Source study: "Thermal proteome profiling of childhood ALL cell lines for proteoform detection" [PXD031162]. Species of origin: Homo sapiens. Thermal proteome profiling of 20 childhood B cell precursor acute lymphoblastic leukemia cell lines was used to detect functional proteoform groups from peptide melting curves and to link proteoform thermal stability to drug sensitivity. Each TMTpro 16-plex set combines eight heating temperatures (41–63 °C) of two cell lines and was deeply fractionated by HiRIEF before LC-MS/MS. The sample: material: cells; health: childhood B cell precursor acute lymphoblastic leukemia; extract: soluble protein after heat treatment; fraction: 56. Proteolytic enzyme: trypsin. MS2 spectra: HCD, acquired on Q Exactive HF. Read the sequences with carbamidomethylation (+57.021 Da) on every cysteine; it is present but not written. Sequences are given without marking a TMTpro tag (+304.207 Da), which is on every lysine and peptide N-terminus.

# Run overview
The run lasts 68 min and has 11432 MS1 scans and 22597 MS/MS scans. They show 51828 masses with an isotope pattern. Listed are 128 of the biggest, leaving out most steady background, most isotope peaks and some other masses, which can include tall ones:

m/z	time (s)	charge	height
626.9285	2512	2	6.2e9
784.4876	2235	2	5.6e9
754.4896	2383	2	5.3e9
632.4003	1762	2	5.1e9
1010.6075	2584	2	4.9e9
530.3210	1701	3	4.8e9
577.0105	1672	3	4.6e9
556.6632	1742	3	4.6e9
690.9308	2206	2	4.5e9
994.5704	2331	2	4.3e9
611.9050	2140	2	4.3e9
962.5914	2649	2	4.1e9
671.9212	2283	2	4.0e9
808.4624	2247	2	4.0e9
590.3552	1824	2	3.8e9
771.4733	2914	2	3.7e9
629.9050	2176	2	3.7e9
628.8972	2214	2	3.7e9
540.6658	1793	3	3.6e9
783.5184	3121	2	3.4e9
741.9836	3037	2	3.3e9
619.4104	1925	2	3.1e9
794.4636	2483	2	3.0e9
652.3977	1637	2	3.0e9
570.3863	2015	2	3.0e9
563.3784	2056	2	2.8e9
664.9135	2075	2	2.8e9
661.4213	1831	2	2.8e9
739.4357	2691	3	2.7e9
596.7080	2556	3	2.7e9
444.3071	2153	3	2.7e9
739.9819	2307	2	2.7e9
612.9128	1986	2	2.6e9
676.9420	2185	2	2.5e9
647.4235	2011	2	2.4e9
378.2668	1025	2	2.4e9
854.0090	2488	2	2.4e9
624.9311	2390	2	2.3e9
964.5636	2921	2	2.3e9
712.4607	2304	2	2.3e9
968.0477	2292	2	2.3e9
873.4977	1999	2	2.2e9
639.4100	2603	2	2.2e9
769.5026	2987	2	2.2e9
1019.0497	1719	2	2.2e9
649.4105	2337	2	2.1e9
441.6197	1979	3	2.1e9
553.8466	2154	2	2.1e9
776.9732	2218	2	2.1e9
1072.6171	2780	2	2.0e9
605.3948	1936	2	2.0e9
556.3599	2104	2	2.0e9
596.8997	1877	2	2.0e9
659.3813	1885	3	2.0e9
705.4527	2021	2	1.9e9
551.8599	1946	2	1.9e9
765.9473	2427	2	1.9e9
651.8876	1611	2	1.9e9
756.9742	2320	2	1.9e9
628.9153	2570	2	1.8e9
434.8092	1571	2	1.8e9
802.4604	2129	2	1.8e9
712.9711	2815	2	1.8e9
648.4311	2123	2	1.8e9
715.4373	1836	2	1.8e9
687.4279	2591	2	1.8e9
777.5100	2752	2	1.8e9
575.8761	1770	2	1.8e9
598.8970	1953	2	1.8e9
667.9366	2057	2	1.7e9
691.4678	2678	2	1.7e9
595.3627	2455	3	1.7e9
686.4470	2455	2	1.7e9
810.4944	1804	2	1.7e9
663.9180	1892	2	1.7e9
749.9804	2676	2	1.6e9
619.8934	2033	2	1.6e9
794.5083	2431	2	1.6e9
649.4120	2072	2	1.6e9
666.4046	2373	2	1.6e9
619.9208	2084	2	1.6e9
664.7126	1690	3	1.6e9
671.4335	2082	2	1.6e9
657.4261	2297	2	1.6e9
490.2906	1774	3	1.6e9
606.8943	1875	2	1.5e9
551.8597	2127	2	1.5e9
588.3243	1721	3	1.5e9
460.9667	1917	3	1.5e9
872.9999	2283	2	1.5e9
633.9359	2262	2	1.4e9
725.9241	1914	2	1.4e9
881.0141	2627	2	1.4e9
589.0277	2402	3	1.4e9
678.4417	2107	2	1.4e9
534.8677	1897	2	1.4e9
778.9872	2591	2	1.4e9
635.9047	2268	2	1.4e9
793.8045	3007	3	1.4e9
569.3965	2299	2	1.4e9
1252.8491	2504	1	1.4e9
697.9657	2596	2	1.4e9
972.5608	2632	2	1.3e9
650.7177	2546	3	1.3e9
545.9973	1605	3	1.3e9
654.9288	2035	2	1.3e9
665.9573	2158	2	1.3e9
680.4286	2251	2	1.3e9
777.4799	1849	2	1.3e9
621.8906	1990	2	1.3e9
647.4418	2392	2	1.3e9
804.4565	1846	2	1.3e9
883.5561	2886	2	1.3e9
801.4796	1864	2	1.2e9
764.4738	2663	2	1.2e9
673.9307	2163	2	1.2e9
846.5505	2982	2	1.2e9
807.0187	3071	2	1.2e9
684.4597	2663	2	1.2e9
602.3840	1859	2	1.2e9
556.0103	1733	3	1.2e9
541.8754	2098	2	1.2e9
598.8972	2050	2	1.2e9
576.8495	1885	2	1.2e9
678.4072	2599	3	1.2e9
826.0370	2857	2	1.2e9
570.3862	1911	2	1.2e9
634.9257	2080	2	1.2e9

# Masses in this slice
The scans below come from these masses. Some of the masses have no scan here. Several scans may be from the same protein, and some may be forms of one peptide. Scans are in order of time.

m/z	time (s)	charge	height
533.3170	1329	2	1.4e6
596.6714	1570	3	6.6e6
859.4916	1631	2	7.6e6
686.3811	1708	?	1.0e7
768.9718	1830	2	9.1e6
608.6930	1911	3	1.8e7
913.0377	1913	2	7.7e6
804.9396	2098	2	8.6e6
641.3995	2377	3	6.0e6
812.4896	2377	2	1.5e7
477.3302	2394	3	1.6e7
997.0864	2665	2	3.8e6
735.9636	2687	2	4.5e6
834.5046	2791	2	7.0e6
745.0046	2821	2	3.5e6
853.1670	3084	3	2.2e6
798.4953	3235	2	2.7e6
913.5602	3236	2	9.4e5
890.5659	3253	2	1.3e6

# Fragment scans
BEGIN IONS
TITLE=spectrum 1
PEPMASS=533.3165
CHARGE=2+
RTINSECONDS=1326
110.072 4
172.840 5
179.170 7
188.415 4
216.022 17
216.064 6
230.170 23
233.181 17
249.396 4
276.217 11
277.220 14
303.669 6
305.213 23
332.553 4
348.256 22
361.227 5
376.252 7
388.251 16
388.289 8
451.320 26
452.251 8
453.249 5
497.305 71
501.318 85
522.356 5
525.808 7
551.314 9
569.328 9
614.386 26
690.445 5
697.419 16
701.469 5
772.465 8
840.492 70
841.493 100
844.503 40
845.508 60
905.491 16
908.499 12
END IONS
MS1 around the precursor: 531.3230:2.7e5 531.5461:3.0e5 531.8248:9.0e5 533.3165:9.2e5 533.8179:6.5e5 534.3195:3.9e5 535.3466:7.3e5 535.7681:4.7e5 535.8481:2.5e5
Potential peptides: unknown

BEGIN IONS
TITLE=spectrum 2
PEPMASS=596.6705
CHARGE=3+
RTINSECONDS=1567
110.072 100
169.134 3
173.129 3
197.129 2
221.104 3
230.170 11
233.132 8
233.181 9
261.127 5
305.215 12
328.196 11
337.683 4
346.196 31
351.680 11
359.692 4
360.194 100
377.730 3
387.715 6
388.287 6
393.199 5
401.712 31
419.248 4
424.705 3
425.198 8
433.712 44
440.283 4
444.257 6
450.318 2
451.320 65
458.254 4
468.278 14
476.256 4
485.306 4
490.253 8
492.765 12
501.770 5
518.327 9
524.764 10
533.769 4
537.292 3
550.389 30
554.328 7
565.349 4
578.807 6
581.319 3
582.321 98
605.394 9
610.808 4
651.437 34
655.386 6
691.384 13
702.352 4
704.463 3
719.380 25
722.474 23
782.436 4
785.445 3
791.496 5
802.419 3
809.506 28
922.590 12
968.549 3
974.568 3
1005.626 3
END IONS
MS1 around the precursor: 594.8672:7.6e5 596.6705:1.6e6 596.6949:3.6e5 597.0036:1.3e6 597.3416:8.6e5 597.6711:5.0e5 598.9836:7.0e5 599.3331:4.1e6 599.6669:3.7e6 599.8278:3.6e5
Potential peptides:
- YNHM[Oxidation]LSATVK - almost certain, 99%
Source protein: Condensin complex subunit 1 (NCAPD2, Q15021)
Peaks accounted for:
110.072: H immonium
233.132: M[Oxidation]L-CO internal
261.127: M[Oxidation]L internal
305.215: intact tag
351.680: b3-NH3^2+
360.194: b3^2+
424.705: b4-H2O^2+
425.198: b4-NH3^2+
433.712: b4^2+
440.283: a1
451.320: y1
468.278: b1
490.253: b5^2+
524.764: b6-H2O^2+
533.769: b6^2+
550.389: y2
554.328: a2
582.321: b2
610.808: b8-H2O^2+
651.437: y3
691.384: a3
702.352: b3-NH3
704.463: y4-H2O
719.380: b3
722.474: y4
791.496: y5-H2O
802.419: b4-CH4SO
809.506: y5
922.590: y6
1005.626: y7-CH4SO

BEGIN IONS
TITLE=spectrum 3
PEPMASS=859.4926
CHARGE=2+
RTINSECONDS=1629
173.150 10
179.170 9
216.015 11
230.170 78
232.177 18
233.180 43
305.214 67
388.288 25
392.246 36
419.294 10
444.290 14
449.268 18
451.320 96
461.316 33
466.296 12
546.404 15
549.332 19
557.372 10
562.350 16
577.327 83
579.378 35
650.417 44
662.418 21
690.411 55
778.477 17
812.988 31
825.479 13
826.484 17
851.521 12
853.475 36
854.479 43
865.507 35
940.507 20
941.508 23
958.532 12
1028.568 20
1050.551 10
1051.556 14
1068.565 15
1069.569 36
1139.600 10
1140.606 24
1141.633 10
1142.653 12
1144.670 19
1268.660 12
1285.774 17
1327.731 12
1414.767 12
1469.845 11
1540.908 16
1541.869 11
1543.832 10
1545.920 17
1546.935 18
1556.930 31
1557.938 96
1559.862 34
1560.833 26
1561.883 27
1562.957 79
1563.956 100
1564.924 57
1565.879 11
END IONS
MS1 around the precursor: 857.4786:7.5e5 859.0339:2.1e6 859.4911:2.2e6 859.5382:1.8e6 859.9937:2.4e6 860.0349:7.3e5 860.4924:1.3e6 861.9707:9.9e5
Potential peptides:
- SGQLYSQAQK - almost certain, 99%
Source protein: BRISC and BRCA1-A complex member 2 (BABAM2, Q9NXR7)
Peaks accounted for:
305.214: intact tag
392.246: b1
449.268: b2
451.320: y1
549.332: a3
562.350: y2-NH3
577.327: b3
579.378: y2
650.417: y3
662.418: a4
690.411: b4
778.477: y4
825.479: a5
853.475: b5
865.507: y5
940.507: b6
941.508: b6 iso1
1028.568: y6
1050.551: b7-H2O
1068.565: b7
1139.600: b8

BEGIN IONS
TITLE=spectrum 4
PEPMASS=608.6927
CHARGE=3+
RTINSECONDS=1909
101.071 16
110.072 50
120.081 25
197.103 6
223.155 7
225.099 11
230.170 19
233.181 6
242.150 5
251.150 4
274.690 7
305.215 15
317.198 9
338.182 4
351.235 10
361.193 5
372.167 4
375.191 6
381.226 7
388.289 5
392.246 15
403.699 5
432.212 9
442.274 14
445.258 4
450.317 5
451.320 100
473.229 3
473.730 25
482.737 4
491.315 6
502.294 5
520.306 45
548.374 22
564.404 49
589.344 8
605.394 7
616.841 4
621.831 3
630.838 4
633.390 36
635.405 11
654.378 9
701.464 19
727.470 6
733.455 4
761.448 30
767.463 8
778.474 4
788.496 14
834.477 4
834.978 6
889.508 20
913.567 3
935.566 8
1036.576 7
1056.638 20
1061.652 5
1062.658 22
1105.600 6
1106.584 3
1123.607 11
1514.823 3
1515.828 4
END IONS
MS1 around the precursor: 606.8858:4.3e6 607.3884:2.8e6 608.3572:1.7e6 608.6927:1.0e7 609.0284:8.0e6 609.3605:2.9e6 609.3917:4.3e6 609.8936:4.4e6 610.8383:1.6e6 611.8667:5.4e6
Potential peptides:
- SQLQQFSHIK - almost certain, 99%
Source protein: Zinc finger CCCH domain-containing protein 4 (ZC3H4, Q9UPT8)
Peaks accounted for:
101.071: Q immonium
110.072: H immonium
120.081: F immonium
197.103: SH-CO internal
223.155: HI-CO internal
225.099: SH internal
242.150: QL internal
251.150: HI internal
305.215: intact tag
338.182: SHI internal
351.235: y3^2+
372.167: FSH internal
392.246: b1
451.320: y1
502.294: b2-H2O
520.306: b2
564.404: y2
605.394: a3
621.831: b8-H2O^2+
630.838: b8^2+
633.390: b3
701.464: y3
733.455: a4
761.448: b4
788.496: y4
889.508: b5
935.566: y5
1036.576: b6
1105.600: b7-H2O
1106.584: b7-NH3
1123.607: b7

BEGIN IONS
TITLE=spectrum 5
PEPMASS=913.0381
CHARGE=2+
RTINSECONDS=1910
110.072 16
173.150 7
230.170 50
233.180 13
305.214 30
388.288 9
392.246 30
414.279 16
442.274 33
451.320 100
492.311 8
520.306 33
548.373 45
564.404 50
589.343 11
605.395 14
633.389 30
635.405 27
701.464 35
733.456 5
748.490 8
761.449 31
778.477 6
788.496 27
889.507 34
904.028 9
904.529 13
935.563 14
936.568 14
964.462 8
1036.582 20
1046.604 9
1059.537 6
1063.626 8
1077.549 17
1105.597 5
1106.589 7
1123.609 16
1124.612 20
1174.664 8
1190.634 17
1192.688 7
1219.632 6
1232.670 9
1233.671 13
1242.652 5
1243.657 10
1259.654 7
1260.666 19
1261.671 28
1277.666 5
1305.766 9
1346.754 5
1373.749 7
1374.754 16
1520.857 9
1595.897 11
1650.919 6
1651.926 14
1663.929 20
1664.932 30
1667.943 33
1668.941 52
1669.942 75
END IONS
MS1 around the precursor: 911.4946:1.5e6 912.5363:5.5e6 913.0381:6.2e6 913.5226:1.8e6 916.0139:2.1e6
Potential peptides:
- SQLQQFSHIK with an M+1 precursor - almost certain, 99%
Source protein: Zinc finger CCCH domain-containing protein 4 (ZC3H4, Q9UPT8)
Peaks accounted for:
110.072: H immonium
305.214: intact tag
392.246: b1
451.320: y1
492.311: a2
520.306: b2
564.404: y2
605.395: a3
633.389: b3
701.464: y3
733.456: a4
761.449: b4
788.496: y4
889.507: b5
904.028: parent-NH3^2+
904.529: parent-NH3^2+ iso1
935.563: y5
936.568: y5 iso1
1036.582: b6
1046.604: y6-NH3
1063.626: y6
1105.597: b7-H2O
1106.589: b7-NH3
1123.609: b7
1124.612: b7 iso1
1174.664: y7-NH3
1232.670: a8
1233.671: a8 iso1
1242.652: b8-H2O
1243.657: b8-H2O iso1
1260.666: b8
1261.671: b8 iso1
1373.749: b9
1374.754: b9 iso1

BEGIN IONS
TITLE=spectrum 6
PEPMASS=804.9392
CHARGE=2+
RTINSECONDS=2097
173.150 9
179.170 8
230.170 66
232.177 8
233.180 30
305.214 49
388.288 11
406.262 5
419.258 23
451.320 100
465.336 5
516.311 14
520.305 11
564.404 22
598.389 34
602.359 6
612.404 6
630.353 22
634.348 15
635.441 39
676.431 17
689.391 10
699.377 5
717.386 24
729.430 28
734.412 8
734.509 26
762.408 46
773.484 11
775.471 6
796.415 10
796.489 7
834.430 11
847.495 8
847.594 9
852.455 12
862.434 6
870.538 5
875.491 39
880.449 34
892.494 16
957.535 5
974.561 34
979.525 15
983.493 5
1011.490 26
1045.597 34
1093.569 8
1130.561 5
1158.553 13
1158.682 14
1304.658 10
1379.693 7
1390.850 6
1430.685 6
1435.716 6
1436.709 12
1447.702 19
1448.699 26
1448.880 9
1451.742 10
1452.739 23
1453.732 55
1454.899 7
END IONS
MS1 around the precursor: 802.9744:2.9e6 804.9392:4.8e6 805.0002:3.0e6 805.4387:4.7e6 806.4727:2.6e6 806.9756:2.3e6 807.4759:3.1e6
Potential peptides:
- PNNSYMFK - almost certain, 99%
Source protein: Glucocorticoid-induced transcript 1 protein (GLCCI1, Q86VQ1) (or a close relative)
Peaks accounted for:
305.214: intact tag
451.320: y1
516.311: b2
598.389: y2
602.359: a3
630.353: b3
689.391: a4
699.377: b4-H2O
717.386: b4
729.430: y3
852.455: a5
862.434: b5-H2O
880.449: b5
892.494: y4
979.525: y5
983.493: a6
1011.490: b6
1093.569: y6
1130.561: a7
1158.553: b7

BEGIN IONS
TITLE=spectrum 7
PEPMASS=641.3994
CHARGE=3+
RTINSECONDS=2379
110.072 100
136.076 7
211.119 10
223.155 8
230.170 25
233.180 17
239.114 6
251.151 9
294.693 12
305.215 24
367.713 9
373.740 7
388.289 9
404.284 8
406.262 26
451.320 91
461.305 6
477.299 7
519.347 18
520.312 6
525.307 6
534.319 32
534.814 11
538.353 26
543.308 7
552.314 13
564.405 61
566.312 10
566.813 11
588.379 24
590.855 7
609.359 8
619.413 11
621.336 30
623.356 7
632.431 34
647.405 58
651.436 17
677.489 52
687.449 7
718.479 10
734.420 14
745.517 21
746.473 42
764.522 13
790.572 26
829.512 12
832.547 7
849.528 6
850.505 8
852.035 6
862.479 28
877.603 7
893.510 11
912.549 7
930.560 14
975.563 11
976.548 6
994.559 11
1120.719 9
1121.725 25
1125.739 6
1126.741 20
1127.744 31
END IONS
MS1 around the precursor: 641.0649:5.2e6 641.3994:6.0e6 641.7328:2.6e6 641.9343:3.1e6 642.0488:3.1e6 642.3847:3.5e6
Potential peptides:
- TAGLVM[Oxidation]THLILK with an M+1 precursor - almost certain, 99%
Source protein: Condensin complex subunit 1 (NCAPD2, Q15021)
Peaks accounted for:
110.072: H immonium
211.119: TH-CO internal
223.155: HL-CO internal
239.114: TH internal
251.151: HL internal
305.215: intact tag
406.262: b1
451.320: y1
477.299: b2
534.319: b3
564.405: y2
566.312: b8^2+
566.813: b8^2+ iso1
619.413: a4
647.405: b4
677.489: y3
718.479: a5
746.473: b5
790.572: y4
829.512: b6-CH4SO
893.510: b6
930.560: b7-CH4SO
976.548: b7-H2O
994.559: b7

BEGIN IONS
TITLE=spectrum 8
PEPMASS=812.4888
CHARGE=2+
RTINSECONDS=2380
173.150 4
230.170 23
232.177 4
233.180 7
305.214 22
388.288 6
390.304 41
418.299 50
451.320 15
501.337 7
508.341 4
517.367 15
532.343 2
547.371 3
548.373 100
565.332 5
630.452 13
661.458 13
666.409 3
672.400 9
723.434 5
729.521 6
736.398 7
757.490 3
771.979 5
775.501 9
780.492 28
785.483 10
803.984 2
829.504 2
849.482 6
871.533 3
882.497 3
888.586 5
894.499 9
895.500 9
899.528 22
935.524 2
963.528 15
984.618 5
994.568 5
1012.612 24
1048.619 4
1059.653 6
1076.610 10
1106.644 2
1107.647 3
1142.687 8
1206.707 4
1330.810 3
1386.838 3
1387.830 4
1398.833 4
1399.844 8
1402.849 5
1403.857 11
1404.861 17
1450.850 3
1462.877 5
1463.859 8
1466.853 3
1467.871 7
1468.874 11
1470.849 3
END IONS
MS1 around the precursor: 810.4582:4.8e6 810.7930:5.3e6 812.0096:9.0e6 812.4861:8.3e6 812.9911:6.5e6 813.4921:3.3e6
Potential peptides:
- IM[Oxidation]GNLNLPK - almost certain, 99%
Source protein: Persulfide dioxygenase ETHE1, mitochondrial (ETHE1, O95571)
Peaks accounted for:
305.214: intact tag
390.304: a1
418.299: b1
451.320: y1
501.337: b2-CH4SO
548.373: y2
565.332: b2
661.458: y3
672.400: b4-CH4SO
736.398: b4
757.490: y4-H2O
775.501: y4
780.492: parent-CH4SO^2+
785.483: b5-CH4SO
803.984: parent-NH3^2+
849.482: b5
888.586: y5
899.528: b6-CH4SO
963.528: b6
1012.612: b7-CH4SO
1048.619: a7
1059.653: y7
1076.610: b7
1142.687: y8-CH4SO

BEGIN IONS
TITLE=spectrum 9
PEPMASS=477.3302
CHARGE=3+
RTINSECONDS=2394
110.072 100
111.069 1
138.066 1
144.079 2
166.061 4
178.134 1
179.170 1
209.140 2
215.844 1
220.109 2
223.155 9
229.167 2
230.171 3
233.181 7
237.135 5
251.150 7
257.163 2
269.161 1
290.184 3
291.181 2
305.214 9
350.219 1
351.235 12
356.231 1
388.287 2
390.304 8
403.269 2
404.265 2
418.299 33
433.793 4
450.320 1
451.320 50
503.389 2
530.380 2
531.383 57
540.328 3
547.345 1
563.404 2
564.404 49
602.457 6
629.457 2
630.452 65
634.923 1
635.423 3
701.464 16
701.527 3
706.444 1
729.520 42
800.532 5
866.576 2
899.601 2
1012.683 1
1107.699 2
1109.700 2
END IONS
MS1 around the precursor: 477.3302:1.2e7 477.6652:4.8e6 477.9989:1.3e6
Potential peptides:
- ILVVHLK - almost certain, 99%
Source protein: Ubiquitin carboxyl-terminal hydrolase 4 (USP4, Q13107)
Peaks accounted for:
110.072: H immonium
209.140: VH-CO internal
223.155: HL-CO internal
237.135: VH internal
251.150: HL internal
305.214: intact tag
350.219: VHL internal
351.235: y3^2+
390.304: a1
418.299: b1
433.793: b5^2+
451.320: y1
503.389: a2
531.383: b2
564.404: y2
602.457: a3
630.452: b3
701.464: y3
701.527: a4
729.520: b4
800.532: y4
866.576: b5
899.601: y5
1012.683: y6

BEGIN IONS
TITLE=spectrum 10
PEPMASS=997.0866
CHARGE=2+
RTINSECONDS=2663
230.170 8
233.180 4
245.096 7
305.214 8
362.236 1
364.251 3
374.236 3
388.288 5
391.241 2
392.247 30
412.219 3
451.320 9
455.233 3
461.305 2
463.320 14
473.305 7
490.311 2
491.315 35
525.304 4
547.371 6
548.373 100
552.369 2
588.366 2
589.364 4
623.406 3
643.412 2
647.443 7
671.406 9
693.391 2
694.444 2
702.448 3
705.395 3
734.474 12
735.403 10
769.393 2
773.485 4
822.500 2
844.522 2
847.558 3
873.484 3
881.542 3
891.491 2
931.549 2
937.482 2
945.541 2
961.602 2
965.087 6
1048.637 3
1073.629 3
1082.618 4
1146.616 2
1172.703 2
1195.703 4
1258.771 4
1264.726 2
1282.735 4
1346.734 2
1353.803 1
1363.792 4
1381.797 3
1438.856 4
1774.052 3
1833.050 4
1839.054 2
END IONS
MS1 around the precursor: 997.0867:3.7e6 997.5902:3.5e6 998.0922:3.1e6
Potential peptides:
- SVPM[Oxidation]PLSNISVPK - almost certain, 99%
Source protein: Glucocorticoid-induced transcript 1 protein (GLCCI1, Q86VQ1)
Peaks accounted for:
245.096: PM[Oxidation] internal
305.214: intact tag
364.251: a1
392.247: b1
412.219: PLSN internal
451.320: y1
455.233: PM[Oxidation]PL internal
463.320: a2
473.305: b2-H2O
491.315: b2
525.304: PLSNI internal
548.373: y2
588.366: b3
647.443: y3
671.406: b4-CH4SO
734.474: y4
735.403: b4
847.558: y5
881.542: b6-CH4SO
945.541: b6
961.602: y6
965.087: parent-CH4SO^2+
1048.637: y7
1082.618: b8-CH4SO
1146.616: b8
1195.703: b9-CH4SO
1258.771: y9
1282.735: b10-CH4SO
1346.734: b10
1381.797: b11-CH4SO
1438.856: y11-CH4SO
Likely co-fragmented peptide: GLNIAASAAVQAATK (2+, m/z 997.60): y2 552.369, b3 589.364, y3 623.406, y4 694.444, b4 702.448, b5 773.485, y5 822.500, b6 844.522, b7 931.549, b9 1073.629, b10 1172.703

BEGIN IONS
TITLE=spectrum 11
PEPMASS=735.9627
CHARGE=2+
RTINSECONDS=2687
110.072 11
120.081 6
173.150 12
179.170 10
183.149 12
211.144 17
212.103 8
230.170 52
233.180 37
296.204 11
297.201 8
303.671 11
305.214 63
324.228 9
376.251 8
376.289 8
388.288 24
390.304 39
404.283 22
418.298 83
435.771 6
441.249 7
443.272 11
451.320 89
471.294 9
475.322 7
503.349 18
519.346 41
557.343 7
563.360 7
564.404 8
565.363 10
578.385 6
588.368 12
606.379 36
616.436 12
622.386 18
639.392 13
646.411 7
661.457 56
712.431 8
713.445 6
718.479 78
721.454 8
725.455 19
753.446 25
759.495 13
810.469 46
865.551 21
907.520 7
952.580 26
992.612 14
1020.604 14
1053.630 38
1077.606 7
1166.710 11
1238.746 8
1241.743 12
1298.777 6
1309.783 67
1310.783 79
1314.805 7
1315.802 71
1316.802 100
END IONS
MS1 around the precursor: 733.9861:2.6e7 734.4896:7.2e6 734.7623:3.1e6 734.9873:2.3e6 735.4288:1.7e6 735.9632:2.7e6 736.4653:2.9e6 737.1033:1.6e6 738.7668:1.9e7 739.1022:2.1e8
Potential peptides:
- LTSFGPLK - almost certain, 99%
Source protein: Splicing factor U2AF 65 kDa subunit (U2AF2, P26368)
Peaks accounted for:
120.081: F immonium
183.149: PL-CO internal
211.144: PL internal
305.214: intact tag
390.304: a1
418.298: b1
451.320: y1
519.346: b2
564.404: y2
578.385: a3
588.368: b3-H2O
606.379: b3
661.457: y3
718.479: y4
725.455: a4
753.446: b4
810.469: b5
865.551: y5
907.520: b6
952.580: y6
992.612: a7
1020.604: b7
1053.630: y7

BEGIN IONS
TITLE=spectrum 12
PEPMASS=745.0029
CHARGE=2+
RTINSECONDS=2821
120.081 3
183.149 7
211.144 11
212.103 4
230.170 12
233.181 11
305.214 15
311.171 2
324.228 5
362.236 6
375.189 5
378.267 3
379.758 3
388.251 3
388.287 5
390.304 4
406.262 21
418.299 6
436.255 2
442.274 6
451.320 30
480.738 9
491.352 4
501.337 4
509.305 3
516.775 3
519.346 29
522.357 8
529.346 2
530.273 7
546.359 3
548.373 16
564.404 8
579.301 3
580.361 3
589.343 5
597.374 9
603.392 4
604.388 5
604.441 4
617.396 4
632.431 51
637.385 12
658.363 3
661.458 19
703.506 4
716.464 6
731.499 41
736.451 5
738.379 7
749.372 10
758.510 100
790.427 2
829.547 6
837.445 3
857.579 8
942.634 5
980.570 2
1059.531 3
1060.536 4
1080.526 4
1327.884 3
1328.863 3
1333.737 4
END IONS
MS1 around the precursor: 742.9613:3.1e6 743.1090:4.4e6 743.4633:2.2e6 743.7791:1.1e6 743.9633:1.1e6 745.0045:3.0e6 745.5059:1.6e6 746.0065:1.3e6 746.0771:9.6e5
Potential peptides:
- TIIVPPLK - almost certain, 98%
Source protein: Homeodomain-interacting protein kinase 1 (HIPK1, Q86Z02) (or a close relative)
Peaks accounted for:
183.149: PL-CO internal
211.144: PL internal
305.214: intact tag
378.267: a1
379.758: y4^2+
406.262: b1
451.320: y1
491.352: a2
501.337: b2-H2O
519.346: b2
564.404: y2
604.441: a3
632.431: b3
661.458: y3
703.506: a4
731.499: b4
758.510: y4
857.579: y5

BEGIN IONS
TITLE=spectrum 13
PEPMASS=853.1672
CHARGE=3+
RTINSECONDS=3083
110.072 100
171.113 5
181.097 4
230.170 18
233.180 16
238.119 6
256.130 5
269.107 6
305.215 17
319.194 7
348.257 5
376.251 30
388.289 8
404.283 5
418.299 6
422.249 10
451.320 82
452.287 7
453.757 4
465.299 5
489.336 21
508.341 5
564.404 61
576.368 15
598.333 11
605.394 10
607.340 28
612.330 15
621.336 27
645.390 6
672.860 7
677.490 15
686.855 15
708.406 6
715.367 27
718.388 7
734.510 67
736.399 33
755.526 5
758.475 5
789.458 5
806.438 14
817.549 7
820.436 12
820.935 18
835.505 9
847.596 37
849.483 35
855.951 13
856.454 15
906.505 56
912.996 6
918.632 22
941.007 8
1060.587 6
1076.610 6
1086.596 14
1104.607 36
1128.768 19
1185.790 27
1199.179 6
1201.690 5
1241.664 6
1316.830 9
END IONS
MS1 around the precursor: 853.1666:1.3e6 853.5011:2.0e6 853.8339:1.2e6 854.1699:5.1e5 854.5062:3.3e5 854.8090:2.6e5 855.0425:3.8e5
Potential peptides:
- ALSCLGPTHMGPLALGILK - almost certain, 99%
Source protein: Integrator complex assembly factor BRAT1 (BRAT1, Q6PJG6)
Peaks accounted for:
110.072: H immonium
171.113: LG internal
238.119: GPT-H2O internal
256.130: GPT internal
269.107: HM internal
305.215: intact tag
348.257: a1
376.251: b1
451.320: y1
452.287: PLALG internal
489.336: b2
564.404: y2
576.368: b3
612.330: b9-H2O^2+
621.336: b9^2+
677.490: y3
686.855: b10^2+
708.406: a4
715.367: b11^2+
718.388: b4-H2O
734.510: y4
736.399: b4
820.436: b13^2+
820.935: b13^2+ iso1
847.596: y5
849.483: b5
855.951: b14^2+
856.454: b14^2+ iso1
906.505: b6
918.632: y6
941.007: b16^2+
1076.610: a8
1086.596: b8-H2O
1104.607: b8
1128.768: y8
1185.790: y9
1241.664: b9
1316.830: y10

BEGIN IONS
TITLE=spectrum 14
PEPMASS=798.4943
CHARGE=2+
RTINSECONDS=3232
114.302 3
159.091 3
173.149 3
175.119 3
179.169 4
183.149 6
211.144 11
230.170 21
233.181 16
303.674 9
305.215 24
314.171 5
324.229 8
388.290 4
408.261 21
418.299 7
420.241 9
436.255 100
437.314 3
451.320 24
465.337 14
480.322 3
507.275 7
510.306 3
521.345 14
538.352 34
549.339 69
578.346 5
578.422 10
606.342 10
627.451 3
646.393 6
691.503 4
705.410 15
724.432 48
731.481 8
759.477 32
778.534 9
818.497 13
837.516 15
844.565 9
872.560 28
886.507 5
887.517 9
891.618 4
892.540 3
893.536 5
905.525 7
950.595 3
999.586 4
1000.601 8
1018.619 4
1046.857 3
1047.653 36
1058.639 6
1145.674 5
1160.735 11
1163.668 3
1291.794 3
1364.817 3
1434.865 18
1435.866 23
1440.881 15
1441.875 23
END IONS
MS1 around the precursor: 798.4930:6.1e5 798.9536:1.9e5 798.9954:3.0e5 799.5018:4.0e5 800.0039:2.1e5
Potential peptides:
- MLPLIWSK - almost certain, 99%
Source protein: Condensin complex subunit 1 (NCAPD2, Q15021)
Peaks accounted for:
159.091: W immonium
183.149: LP-CO internal
211.144: LP internal
305.215: intact tag
324.229: LPL internal
408.261: a1
436.255: b1
437.314: LPLI internal
451.320: y1
510.306: PLIW internal
521.345: a2
538.352: y2
549.339: b2
646.393: b3
724.432: y3
731.481: a4
759.477: b4
837.516: y4
844.565: a5
872.560: b5
950.595: y5
1047.653: y6
1058.639: b6
1145.674: b7
1160.735: y7

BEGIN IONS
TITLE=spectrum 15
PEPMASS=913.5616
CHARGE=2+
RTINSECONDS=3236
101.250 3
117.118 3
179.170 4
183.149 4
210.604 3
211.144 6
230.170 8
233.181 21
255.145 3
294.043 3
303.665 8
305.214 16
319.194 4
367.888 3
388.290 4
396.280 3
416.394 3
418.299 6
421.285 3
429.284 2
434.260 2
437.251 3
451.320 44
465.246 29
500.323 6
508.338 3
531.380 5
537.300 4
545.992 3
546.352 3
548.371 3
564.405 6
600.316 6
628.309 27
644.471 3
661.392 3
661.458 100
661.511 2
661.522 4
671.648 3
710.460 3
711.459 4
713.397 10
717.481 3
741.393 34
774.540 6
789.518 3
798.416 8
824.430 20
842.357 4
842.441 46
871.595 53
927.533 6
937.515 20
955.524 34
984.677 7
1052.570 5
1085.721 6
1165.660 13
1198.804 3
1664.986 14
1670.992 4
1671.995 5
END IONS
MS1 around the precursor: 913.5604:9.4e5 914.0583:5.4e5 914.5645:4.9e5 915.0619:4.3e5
Potential peptides:
- CYLTLPLPLK - almost certain, 99%
Source protein: Ubiquitin carboxyl-terminal hydrolase 4 (USP4, Q13107)
Peaks accounted for:
183.149: LP-CO internal
211.144: LP internal
305.214: intact tag
437.251: a1
451.320: y1
465.246: b1
564.405: y2
600.316: a2
628.309: b2
661.458: y3
713.397: a3
741.393: b3
774.540: y4
824.430: b4-H2O
842.441: b4
871.595: y5
927.533: a5
937.515: b5-H2O
955.524: b5
984.677: y6
1052.570: b6
1085.721: y7
1165.660: b7
1198.804: y8

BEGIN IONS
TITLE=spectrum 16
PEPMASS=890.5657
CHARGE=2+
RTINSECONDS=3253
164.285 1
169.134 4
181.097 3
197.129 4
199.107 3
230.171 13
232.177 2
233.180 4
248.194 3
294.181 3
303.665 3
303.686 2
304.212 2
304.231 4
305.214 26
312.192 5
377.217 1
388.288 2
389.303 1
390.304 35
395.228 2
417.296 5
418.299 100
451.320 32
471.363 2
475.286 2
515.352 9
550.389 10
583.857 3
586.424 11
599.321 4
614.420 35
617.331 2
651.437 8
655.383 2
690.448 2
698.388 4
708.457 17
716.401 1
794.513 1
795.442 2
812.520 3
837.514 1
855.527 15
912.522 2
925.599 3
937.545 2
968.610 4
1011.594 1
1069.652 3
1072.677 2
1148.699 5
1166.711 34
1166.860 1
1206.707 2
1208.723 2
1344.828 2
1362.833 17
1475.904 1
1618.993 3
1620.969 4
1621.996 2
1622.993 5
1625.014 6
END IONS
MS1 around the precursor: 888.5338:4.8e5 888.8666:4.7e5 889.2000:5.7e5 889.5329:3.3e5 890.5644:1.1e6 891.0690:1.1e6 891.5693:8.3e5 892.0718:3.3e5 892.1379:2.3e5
Potential peptides:
- LPVPTLFGTVK - almost certain, 99%
Source protein: Zinc finger CCCH domain-containing protein 4 (ZC3H4, Q9UPT8)
Peaks accounted for:
169.134: PV-CO internal
181.097: PT-H2O internal
197.129: PV internal
199.107: PT internal
294.181: PVP internal
305.214: intact tag
312.192: PTL internal
390.304: a1
395.228: PVPT internal
418.299: b1
451.320: y1
515.352: b2
550.389: y2
583.857: y8^2+
586.424: a3
614.420: b3
617.331: PTLFGT internal
651.437: y3
655.383: PVPTLF internal
690.448: y4-H2O
708.457: y4
794.513: b5-H2O
812.520: b5
837.514: y5-H2O
855.527: y5
925.599: b6
968.610: y6
1069.652: y7
1072.677: b7
1148.699: y8-H2O
1166.711: y8
1344.828: y10-H2O
1362.833: y10

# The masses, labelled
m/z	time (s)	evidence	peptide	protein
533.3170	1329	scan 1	no label	-
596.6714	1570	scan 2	YNHM[Oxidation]LSATVK	NCAPD2
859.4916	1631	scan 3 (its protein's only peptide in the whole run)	SGQLYSQAQK	BABAM2 (rests on one peptide)
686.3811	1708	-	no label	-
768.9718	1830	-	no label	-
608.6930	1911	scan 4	SQLQQFSHIK	ZC3H4
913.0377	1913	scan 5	SQLQQFSHIK with an M+1 precursor	ZC3H4
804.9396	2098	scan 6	PNNSYMFK	GLCCI1 (or a close relative)
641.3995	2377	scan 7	TAGLVM[Oxidation]THLILK with an M+1 precursor	NCAPD2
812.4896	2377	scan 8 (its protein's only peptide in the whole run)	IM[Oxidation]GNLNLPK	ETHE1 (rests on one peptide)
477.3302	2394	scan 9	ILVVHLK	USP4
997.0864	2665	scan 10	SVPM[Oxidation]PLSNISVPK	GLCCI1
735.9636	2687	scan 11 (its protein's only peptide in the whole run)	LTSFGPLK	U2AF2 (rests on one peptide)
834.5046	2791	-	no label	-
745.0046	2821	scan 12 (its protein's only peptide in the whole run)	TIIVPPLK	HIPK1 (or a close relative) (rests on one peptide)
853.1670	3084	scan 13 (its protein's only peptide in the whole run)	ALSCLGPTHMGPLALGILK	BRAT1 (rests on one peptide)
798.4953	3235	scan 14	MLPLIWSK	NCAPD2
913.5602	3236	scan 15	CYLTLPLPLK	USP4
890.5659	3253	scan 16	LPVPTLFGTVK	ZC3H4

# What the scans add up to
- Scans 2, 7 and 14: 3 peptides of Condensin complex subunit 1 (NCAPD2, Q15021). These scans cover residues 234-243, 678-685 and 1111-1122 of its 1401 residues.
- Scans 4, 5 and 16: 2 peptides of Zinc finger CCCH domain-containing protein 4 (ZC3H4, Q9UPT8). These scans cover residues 954-963 and 1250-1260 of its 1303 residues.
- Scans 6 and 10: 2 peptides of Glucocorticoid-induced transcript 1 protein (GLCCI1, Q86VQ1). These scans cover residues 277-289 and 409-416 of its 547 residues. 1 of the peptides could also come from a close relative.
- Scans 9 and 15: 2 peptides of Ubiquitin carboxyl-terminal hydrolase 4 (USP4, Q13107). These scans cover residues 475-484 and 820-826 of its 963 residues.